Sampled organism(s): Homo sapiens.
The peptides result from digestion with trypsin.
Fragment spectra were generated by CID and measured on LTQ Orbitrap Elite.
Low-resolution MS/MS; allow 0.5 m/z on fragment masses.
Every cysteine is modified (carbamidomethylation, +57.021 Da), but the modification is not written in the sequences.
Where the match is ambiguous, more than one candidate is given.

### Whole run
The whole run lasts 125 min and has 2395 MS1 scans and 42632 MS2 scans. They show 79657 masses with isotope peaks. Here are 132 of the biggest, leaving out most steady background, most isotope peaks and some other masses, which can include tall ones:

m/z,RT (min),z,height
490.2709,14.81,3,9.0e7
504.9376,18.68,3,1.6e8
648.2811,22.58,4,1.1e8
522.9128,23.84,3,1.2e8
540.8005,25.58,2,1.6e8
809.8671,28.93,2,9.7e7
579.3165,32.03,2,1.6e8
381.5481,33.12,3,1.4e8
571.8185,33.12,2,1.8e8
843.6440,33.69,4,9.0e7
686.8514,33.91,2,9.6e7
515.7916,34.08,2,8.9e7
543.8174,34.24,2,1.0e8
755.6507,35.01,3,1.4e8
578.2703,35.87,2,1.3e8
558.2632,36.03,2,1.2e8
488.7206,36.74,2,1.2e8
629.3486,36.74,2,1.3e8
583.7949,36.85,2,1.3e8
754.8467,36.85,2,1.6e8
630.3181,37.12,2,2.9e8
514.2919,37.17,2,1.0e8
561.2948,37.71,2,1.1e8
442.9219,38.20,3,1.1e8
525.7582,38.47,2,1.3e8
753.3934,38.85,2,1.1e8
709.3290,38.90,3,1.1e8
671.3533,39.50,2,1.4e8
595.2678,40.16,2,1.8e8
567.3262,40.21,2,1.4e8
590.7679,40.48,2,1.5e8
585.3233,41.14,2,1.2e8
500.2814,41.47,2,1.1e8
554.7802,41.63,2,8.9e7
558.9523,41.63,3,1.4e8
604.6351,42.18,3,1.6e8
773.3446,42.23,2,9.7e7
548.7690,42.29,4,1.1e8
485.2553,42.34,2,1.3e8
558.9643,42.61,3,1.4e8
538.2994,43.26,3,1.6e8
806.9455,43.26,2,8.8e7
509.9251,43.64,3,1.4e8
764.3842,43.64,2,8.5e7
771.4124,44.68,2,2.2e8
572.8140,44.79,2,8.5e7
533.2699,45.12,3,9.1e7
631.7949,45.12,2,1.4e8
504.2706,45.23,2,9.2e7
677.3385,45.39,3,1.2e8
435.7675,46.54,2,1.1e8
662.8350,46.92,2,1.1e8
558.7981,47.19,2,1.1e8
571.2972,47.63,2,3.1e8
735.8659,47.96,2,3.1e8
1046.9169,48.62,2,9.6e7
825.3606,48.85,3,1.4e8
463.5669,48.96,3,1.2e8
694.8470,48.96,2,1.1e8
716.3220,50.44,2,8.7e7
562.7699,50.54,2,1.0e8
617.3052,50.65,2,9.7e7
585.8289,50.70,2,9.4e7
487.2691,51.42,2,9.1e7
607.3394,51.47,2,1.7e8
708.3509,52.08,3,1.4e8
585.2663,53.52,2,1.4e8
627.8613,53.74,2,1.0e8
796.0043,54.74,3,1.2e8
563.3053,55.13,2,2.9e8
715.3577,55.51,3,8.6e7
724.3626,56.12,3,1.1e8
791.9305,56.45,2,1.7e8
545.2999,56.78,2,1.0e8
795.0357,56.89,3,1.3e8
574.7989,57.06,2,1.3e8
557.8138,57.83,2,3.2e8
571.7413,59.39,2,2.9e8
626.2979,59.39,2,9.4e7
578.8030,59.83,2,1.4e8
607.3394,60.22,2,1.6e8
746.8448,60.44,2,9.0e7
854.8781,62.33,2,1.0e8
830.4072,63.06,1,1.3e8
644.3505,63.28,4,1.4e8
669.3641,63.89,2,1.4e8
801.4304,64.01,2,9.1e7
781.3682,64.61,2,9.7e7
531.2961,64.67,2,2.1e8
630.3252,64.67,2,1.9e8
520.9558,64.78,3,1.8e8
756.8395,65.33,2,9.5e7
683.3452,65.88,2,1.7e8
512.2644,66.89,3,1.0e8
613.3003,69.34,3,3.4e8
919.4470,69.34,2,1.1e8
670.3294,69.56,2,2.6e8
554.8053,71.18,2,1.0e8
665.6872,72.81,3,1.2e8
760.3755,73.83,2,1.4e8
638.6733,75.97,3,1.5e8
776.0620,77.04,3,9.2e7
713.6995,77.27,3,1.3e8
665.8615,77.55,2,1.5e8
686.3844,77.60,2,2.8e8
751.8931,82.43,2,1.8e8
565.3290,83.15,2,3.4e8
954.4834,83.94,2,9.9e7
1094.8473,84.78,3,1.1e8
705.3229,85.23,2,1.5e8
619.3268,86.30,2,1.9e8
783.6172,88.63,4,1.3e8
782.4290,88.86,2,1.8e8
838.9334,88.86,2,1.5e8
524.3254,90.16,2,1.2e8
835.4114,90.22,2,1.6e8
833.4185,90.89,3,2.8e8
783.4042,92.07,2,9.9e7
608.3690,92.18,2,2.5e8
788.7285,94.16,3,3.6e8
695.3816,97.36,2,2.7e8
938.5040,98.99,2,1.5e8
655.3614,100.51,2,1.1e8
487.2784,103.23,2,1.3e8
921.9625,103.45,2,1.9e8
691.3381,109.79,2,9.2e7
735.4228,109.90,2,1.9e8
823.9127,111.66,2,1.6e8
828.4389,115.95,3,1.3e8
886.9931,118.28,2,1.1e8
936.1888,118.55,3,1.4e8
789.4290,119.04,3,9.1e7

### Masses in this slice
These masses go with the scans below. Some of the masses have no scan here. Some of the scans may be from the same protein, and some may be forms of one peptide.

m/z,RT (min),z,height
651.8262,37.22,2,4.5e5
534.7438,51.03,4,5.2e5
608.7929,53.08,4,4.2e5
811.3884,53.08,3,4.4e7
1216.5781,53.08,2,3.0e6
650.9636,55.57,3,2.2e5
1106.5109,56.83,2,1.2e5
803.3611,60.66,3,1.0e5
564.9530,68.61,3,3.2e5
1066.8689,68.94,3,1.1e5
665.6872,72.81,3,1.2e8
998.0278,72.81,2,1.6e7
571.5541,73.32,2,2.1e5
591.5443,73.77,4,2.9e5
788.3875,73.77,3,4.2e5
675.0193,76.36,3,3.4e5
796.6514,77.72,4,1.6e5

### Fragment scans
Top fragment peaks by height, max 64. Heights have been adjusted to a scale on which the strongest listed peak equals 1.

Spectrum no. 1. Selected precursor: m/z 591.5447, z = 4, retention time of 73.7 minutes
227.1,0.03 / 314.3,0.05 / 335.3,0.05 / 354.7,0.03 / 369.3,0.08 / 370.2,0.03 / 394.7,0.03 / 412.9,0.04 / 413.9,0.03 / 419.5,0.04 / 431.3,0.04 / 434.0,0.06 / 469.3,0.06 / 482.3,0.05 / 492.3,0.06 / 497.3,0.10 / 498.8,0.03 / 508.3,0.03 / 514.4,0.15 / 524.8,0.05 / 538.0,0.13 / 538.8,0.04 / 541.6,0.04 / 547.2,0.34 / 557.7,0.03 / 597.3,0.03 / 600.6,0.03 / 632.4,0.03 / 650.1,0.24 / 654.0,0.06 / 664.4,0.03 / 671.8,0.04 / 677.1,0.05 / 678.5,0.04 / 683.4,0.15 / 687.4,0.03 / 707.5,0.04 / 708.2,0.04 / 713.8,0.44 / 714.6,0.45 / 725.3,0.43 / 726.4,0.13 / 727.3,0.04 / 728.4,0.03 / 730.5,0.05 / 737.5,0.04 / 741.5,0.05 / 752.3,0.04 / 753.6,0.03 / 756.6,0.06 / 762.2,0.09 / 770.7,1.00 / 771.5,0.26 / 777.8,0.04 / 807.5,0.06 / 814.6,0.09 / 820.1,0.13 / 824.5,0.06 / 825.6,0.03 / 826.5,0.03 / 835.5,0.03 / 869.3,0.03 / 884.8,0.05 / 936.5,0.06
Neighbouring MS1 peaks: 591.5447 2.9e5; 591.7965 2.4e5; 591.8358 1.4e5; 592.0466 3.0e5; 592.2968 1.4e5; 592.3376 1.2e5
Hits: {"ALSKHQDFNSAVQLVENFCR": "99%"}
Protein: Prothrombin (F2, P00734)
Interpreted peaks: b14^2 at 770.7; b13^2 at 713.8; y5 at 725.3; b15^3 at 547.2; b12^2 at 650.1; b14^3 at 514.4; y5 M+1 at 726.4; b15^2 at 820.1; b7-H2O or b14-NH3^2 at 762.2; y6 at 824.5; y3 at 482.3; y2 at 335.3; y6 M+1 at 825.6

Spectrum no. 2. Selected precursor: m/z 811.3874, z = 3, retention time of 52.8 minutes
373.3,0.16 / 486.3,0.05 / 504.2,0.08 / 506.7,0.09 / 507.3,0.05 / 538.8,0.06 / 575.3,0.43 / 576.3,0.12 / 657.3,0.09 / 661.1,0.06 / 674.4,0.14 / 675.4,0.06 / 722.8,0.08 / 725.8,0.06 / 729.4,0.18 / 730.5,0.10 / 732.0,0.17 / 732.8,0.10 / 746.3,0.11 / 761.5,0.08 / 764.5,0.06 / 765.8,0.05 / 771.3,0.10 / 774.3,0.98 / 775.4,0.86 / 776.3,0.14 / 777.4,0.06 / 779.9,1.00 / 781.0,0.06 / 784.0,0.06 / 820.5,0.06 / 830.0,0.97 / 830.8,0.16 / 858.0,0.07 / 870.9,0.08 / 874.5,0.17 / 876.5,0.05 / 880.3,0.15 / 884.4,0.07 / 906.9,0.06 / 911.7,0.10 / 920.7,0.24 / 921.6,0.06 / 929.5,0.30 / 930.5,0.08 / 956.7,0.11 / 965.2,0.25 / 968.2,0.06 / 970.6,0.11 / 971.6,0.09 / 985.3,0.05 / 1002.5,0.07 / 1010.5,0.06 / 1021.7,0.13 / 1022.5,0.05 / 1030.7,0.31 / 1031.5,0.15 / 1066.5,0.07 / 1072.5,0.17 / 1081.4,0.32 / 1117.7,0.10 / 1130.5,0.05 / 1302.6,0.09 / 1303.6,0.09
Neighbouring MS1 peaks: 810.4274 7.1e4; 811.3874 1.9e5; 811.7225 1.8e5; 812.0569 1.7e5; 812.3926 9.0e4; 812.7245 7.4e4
Hits: {"RQECSIPVCGQDQVTVAMTPR": "99%"}
Protein: Prothrombin (F2, P00734)
Interpreted peaks: b13^2 at 779.9; b6 at 774.3; y15^2 at 830.0; y5 at 575.3; b19^2 at 1081.4; b18^2 at 1030.7; b16^2 at 929.5; b17^2 at 965.2; b16-H2O^2 at 920.7; y8 at 874.5; y13^2 at 732.0; y3 at 373.3; b15^2 at 880.3; y6 at 674.4; b18-H2O^2 at 1021.7; y5 M+1 at 576.3; a6 at 746.3; b8 at 970.6; y10 at 1117.7; y6-NH3 at 657.3; y12 M+1 at 1303.6; y12 at 1302.6; y4 at 504.2; b15-H2O^2 at 870.9; y9 at 1002.5; y6 M+1 at 675.4; b14-H2O^2 at 820.5; y18^2 at 1010.5; b9 at 1130.5

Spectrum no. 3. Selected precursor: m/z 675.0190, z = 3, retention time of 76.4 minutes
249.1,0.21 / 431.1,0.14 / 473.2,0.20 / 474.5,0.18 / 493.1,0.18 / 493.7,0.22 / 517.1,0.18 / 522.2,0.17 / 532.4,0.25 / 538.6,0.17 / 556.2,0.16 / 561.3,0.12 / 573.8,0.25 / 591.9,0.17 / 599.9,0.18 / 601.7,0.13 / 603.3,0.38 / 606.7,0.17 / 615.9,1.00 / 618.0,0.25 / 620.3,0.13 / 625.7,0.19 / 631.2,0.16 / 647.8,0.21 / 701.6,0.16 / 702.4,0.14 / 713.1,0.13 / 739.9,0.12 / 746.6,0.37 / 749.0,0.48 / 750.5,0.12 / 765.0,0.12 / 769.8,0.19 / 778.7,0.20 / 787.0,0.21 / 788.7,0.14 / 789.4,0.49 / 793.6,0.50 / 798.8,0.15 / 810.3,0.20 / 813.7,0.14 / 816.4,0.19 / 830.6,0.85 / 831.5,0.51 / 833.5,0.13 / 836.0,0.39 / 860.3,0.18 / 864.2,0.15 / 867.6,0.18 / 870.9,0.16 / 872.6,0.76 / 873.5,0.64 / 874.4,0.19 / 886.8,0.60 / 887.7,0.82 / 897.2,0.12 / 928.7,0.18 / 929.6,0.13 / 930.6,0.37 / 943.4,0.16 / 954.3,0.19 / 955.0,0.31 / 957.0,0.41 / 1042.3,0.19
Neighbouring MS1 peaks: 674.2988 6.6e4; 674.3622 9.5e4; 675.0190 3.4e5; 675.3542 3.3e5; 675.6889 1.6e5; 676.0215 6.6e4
Hits: {"LAVTTHGLPCLAWAS(+27.99)AQAK": "35%"}
Protein: Prothrombin (F2, P00734), if the peptide is right
Interpreted peaks: y11^2 at 615.9; b16-H2O^2 at 830.6; b8 at 793.6; y7 at 789.4; y6 at 603.3; b14^2 at 746.6; b12^2 at 618.0; y5 at 532.4; y14^2 at 769.8; y8 at 860.3; y16^2 at 870.9

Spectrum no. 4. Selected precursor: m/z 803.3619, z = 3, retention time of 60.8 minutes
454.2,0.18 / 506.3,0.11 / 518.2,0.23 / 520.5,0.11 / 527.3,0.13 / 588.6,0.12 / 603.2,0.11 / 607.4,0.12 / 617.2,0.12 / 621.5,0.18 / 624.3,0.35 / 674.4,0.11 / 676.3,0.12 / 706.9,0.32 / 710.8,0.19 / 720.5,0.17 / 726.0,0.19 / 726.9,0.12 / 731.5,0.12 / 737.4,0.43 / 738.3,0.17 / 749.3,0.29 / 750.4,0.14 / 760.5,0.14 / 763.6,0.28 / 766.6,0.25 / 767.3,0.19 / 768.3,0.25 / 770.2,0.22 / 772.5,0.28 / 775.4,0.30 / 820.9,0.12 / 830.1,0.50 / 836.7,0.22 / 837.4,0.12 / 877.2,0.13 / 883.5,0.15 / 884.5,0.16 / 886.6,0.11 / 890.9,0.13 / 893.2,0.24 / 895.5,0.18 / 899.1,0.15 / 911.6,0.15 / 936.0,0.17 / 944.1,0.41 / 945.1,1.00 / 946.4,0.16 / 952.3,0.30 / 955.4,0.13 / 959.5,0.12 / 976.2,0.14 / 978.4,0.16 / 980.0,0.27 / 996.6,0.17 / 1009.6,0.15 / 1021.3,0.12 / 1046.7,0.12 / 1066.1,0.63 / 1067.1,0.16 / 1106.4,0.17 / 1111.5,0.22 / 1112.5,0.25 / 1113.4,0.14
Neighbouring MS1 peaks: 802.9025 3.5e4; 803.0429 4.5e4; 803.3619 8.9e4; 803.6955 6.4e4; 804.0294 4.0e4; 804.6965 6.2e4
Hits: {"(-17.03)-QCSHQISACNKDIYVDLDMK": "99%"}
Protein: Coagulation factor XI (F11, P03951)
Interpreted peaks: b18^2 at 1066.1; b6 at 737.4; b5 at 624.3; b12^2 at 706.9; b13^2 at 763.6; y15^2 at 893.2; y9 at 1111.5; b8 at 895.5; y5 at 621.5; y6 at 720.5; b6 M+1 at 738.3; y8 at 996.6; y7 at 883.5; y4 at 506.3

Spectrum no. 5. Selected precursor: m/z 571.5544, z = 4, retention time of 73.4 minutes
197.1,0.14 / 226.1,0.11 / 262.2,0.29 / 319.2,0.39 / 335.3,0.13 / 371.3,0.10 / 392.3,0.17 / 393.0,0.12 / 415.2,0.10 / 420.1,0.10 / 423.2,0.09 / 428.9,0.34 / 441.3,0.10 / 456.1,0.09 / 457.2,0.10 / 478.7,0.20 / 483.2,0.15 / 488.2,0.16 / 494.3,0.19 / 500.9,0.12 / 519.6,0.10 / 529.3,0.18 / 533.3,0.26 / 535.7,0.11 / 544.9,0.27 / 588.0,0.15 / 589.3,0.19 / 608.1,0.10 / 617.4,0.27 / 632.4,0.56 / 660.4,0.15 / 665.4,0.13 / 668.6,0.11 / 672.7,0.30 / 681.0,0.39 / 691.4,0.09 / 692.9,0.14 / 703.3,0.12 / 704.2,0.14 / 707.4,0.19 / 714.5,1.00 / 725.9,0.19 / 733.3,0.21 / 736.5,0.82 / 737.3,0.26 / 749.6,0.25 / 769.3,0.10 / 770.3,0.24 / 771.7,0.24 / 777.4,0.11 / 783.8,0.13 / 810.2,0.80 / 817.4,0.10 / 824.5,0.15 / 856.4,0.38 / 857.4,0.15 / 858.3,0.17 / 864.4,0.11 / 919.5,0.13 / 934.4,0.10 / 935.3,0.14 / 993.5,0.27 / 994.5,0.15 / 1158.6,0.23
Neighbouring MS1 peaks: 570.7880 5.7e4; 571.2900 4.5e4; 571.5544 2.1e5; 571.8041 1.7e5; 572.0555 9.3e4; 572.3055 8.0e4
Hits: {"(+27.99)-LKKPVAFSDYIHPVCLPDR": "75%"}
Protein: Prothrombin (F2, P00734), if the peptide is right
Interpreted peaks: b12^2 at 714.5; y12^2 at 736.5; y13^2 at 810.2; y7 at 856.4; y7^2 at 428.9; y8 at 993.5; b10^2 at 589.3; y5 at 660.4; y8 M+1 at 994.5; y7 M+1 at 857.4; y11^2 at 692.9; b6 at 665.4

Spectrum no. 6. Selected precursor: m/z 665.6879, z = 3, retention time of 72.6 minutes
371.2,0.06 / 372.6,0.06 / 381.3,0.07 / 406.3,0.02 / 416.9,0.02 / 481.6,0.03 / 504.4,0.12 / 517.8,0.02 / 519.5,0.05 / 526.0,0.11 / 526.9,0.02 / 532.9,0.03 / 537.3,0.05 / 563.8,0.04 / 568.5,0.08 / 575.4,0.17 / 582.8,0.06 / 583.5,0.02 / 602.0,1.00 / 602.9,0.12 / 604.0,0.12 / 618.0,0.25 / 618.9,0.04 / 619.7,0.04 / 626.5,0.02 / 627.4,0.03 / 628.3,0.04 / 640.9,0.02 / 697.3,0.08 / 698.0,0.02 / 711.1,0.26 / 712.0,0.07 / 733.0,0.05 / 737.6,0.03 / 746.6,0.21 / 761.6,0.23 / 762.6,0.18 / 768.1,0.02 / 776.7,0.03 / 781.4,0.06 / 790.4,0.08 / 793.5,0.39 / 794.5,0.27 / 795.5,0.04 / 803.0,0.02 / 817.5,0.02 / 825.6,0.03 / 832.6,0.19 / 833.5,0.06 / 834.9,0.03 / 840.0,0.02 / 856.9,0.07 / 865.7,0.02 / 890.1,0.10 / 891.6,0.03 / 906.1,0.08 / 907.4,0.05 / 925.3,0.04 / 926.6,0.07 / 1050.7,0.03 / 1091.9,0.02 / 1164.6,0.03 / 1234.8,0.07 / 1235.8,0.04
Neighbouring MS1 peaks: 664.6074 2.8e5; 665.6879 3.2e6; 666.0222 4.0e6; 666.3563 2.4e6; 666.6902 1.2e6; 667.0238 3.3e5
Hits: {"LAVTTHGLPCLAWASAQAK": "99%"}
Protein: Prothrombin (F2, P00734)
Interpreted peaks: y11^2 at 602.0; b8 at 793.5; b13^2 at 711.1; b12^2 at 618.0; y7 at 761.6; b14^2 or y14-H2O^2 at 746.6; y8 at 832.6; y6 at 575.4; y5 at 504.4; b10^2 at 526.0; y17^2 at 906.1; b12 at 1234.8; y8 M+1 at 833.5; b12 M+1 at 1235.8; b18^2 at 925.3; b10 at 1050.7; b16^2 at 825.6

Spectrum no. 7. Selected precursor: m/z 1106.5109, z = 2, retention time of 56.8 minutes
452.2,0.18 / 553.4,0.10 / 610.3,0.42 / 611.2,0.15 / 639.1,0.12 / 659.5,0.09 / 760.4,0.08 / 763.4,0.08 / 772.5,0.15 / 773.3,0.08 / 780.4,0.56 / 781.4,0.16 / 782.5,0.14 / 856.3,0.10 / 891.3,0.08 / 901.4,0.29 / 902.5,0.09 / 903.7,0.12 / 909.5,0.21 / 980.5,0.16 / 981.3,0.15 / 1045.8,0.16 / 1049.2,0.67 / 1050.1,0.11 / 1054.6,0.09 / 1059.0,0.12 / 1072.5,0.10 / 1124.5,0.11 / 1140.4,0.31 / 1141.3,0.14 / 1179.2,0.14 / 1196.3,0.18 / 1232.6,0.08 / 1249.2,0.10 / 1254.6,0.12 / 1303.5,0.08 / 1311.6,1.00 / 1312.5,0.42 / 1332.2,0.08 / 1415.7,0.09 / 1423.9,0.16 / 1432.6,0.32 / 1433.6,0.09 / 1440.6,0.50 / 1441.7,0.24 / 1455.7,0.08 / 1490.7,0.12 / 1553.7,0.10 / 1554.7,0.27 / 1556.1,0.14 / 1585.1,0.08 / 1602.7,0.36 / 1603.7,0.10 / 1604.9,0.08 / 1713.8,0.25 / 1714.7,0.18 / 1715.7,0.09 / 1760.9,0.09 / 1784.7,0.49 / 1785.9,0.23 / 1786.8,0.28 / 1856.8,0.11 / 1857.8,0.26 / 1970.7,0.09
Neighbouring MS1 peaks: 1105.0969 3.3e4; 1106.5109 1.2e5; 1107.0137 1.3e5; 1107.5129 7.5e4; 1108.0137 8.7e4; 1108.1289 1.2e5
Hits: {"DKLAACLEGNCAEGLGTNYR": "99%"}
Protein: Prothrombin (F2, P00734)
Interpreted peaks: y12 at 1311.6; y19^2 at 1049.2; y7 at 780.4; y13 at 1440.6; y16 at 1784.7; y5 at 610.3; y12 M+1 at 1312.5; b15 at 1602.7; b13 at 1432.6; y10 at 1140.4; b8 at 901.4; b18-NH3 at 1857.8; y15 at 1713.8; y13 M+1 at 1441.7; y8 at 909.5; y15 M+1 at 1714.7; y3 at 452.2; y7 M+1 at 781.4; y9 at 980.5; b7 at 772.5; y5 M+1 at 611.2; y10 M+1 at 1141.3; y11 at 1254.6; b18-H2O at 1856.8; y4 at 553.4; y14 at 1553.7; b15 M+1 at 1603.7; b10 at 1072.5; b17 at 1760.9; b8 M+1 at 902.5; b13 M+1 at 1433.6; b12 at 1303.5; y7-NH3 at 763.4; b11 at 1232.6; b7 M+1 at 773.3; y8-H2O at 891.3

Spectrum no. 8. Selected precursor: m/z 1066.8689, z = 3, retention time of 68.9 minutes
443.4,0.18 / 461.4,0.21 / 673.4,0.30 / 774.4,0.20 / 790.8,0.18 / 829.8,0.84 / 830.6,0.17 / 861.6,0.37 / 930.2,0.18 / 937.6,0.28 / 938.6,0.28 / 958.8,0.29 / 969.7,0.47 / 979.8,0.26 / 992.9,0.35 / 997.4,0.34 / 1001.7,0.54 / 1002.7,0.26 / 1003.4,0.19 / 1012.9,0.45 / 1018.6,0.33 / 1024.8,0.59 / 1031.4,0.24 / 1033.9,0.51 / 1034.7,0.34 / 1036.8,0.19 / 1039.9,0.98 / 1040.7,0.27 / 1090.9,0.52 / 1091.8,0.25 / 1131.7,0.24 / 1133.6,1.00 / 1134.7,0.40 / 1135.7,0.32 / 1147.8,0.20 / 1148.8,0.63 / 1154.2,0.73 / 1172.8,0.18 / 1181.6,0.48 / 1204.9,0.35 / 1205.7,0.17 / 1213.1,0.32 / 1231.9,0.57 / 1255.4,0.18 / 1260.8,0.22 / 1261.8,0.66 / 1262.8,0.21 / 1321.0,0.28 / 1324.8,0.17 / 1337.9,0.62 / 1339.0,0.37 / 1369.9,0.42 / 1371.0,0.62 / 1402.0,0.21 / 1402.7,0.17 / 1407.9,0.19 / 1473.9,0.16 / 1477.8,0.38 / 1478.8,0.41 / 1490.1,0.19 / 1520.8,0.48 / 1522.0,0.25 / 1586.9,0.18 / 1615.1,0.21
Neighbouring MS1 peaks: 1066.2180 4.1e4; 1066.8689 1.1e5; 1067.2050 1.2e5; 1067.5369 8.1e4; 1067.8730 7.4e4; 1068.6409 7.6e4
Hits: {"RM(+15.99)PITYDNGFLFIHTDKPVYTPDQSVK": "90%"}
Protein: Complement C5 (C5, P01031)
Interpreted peaks: y10 at 1133.6; y11 at 1261.8; b17^2 at 1033.9; b16^2 at 969.7; b23^2 at 1369.9; y13 M+1 at 1478.8; y10 M+1 at 1134.7; y13 at 1477.8; b14^2 at 861.6; b26^3 or y9-H2O at 1018.6; b20^2 at 1213.1; y6 at 673.4; y8 at 937.6; b19^2 at 1131.7; y4 at 461.4; y11 M+1 at 1262.8; y14 at 1615.1; y7 at 774.4; y4-H2O at 443.4; b11 at 1324.8

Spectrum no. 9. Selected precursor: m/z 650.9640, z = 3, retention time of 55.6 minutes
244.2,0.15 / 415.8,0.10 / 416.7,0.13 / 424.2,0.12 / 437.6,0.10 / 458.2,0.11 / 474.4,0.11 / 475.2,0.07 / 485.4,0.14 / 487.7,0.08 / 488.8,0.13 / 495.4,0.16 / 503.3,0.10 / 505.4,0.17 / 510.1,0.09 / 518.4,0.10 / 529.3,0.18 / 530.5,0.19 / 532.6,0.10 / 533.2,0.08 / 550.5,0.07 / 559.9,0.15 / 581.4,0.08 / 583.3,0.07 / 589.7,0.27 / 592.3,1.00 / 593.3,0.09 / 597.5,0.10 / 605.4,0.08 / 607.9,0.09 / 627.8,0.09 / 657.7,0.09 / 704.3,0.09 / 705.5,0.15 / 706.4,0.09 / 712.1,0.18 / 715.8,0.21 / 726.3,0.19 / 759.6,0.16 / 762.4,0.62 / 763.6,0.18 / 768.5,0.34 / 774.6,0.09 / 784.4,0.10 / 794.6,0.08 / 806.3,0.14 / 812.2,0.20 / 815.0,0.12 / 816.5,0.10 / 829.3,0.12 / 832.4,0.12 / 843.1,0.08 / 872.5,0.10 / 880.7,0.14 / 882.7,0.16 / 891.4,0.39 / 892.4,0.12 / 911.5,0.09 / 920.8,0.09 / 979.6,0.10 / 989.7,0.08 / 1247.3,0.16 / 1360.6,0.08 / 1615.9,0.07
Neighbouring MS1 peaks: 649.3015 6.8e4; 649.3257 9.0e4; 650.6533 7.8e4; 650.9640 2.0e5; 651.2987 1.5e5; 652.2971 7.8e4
Hits: {"LAACLEGNCAEGLGT(-18.01)NYR": "75%"}
Protein: Prothrombin (F2, P00734), if the peptide is right
Interpreted peaks: y5 at 592.3; y7 at 762.4; y8 at 891.4; y14^2 at 768.5; b5 at 529.3; y13^2 at 712.1; b9^2 at 495.4; y6 at 705.5; b8 at 829.3; y8 M+1 at 892.4; y5 M+1 at 593.3

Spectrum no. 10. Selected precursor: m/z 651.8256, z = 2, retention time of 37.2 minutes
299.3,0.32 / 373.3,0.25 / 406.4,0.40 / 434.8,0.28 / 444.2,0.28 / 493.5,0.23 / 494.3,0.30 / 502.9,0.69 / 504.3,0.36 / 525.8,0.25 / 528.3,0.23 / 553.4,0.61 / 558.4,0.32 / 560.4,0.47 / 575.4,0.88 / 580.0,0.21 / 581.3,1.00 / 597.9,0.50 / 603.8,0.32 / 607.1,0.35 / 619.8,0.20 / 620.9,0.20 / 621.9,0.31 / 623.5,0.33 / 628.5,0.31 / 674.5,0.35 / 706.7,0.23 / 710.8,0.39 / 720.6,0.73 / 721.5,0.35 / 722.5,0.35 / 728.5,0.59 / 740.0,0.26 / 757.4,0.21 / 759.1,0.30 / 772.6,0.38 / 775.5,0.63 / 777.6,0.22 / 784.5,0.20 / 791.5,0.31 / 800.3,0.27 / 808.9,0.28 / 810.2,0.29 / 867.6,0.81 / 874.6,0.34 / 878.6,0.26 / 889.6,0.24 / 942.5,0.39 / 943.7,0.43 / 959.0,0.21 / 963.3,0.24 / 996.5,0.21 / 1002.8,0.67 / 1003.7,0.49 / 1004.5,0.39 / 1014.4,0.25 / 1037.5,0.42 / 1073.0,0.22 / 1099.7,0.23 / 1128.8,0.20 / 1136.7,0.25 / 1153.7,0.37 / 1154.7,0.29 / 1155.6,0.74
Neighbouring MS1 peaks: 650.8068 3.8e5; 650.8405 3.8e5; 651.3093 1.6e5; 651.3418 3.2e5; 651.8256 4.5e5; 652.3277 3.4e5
Compared with scan 2, this peptide measures about 1129.50 Da lighter. Shared peaks include that scan's y3, y4, y5, y6, y8 and y9.
Hits: {"GQDQVTVAMTPR": "99%"}
Protein: Prothrombin (F2, P00734)
Interpreted peaks: y5 at 575.4; y9 at 1002.8; y7 at 775.5; b7 at 728.5; y9 M+1 at 1003.7; y4 at 504.3; y6 at 674.5; y8 at 874.6; y11^2 at 623.5; y3 at 373.3; b5 at 528.3; y10-H2O at 1099.7

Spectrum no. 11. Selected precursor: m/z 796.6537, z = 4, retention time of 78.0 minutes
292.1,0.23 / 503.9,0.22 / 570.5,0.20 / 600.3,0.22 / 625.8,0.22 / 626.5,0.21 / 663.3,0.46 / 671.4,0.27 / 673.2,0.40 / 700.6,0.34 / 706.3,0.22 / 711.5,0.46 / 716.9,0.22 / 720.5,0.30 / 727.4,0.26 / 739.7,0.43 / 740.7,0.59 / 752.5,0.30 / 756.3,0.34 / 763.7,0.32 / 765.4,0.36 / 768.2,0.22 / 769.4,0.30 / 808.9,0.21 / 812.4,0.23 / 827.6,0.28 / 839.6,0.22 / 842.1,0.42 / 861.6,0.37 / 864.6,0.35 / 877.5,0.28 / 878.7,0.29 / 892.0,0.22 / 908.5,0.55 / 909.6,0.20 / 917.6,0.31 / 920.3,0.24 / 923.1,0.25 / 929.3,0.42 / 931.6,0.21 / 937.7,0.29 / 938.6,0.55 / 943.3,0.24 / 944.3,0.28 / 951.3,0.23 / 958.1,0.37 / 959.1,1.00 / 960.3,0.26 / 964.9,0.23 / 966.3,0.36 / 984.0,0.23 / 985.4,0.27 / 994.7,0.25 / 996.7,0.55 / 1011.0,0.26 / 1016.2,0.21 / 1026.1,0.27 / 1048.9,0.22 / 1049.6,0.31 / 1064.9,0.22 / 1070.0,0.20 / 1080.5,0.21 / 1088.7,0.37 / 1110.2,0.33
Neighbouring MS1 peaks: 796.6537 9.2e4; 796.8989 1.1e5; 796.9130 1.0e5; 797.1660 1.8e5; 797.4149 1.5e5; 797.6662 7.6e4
Hits: {"RMPITYDN(+0.98)GFLFIHTDKPVYTPDQSVK": "75%", "RMPITYDNGFLFIHTDKPVYTPDQSVK picked at isotope +1": "10%"}
Protein: Complement C5 (C5, P01031)
Interpreted peaks, taking the likeliest candidate: b23^3 at 908.5; y13^2 at 739.7; y6 at 673.2; y25^3 at 966.3; y15^2 at 864.6; b9 at 1049.6; b7 at 877.5; b17^2 at 1026.1; y17^2 at 994.7; b24^3 at 951.3; y16^3 at 625.8; b18^3 at 716.9

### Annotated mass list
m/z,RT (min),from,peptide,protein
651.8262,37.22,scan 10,GQDQVTVAMTPR,F2
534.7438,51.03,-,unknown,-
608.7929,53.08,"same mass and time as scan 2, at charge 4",RQECSIPVCGQDQVTVAMTPR,F2
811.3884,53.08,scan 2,RQECSIPVCGQDQVTVAMTPR,F2
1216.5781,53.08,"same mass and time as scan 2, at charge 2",RQECSIPVCGQDQVTVAMTPR,F2
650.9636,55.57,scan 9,LAACLEGNCAEGLGT(-18.01)NYR (uncertain),"F2, if the peptide is right"
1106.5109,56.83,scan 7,DKLAACLEGNCAEGLGTNYR,F2
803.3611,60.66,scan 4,(-17.03)-QCSHQISACNKDIYVDLDMK,F11
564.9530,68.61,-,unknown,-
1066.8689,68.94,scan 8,RM(+15.99)PITYDNGFLFIHTDKPVYTPDQSVK,C5
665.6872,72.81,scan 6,LAVTTHGLPCLAWASAQAK,F2
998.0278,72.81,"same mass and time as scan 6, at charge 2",LAVTTHGLPCLAWASAQAK,F2
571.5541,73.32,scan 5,(+27.99)-LKKPVAFSDYIHPVCLPDR (uncertain),"F2, if the peptide is right"
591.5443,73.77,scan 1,ALSKHQDFNSAVQLVENFCR,F2
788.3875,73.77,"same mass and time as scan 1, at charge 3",ALSKHQDFNSAVQLVENFCR,F2
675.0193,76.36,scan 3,LAVTTHGLPCLAWAS(+27.99)AQAK (only a guess),"F2, if the peptide is right"
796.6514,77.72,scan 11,RMPITYDN(+0.98)GFLFIHTDKPVYTPDQSVK (modification uncertain),C5

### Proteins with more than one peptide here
- Scans 1, 2, 6, 7 and 10: 5 peptides of Prothrombin (F2, P00734). These scans cover residues 98-117, 178-198 and 225-263 of its 622 residues. Scans 3, 5 and 9 may belong here too.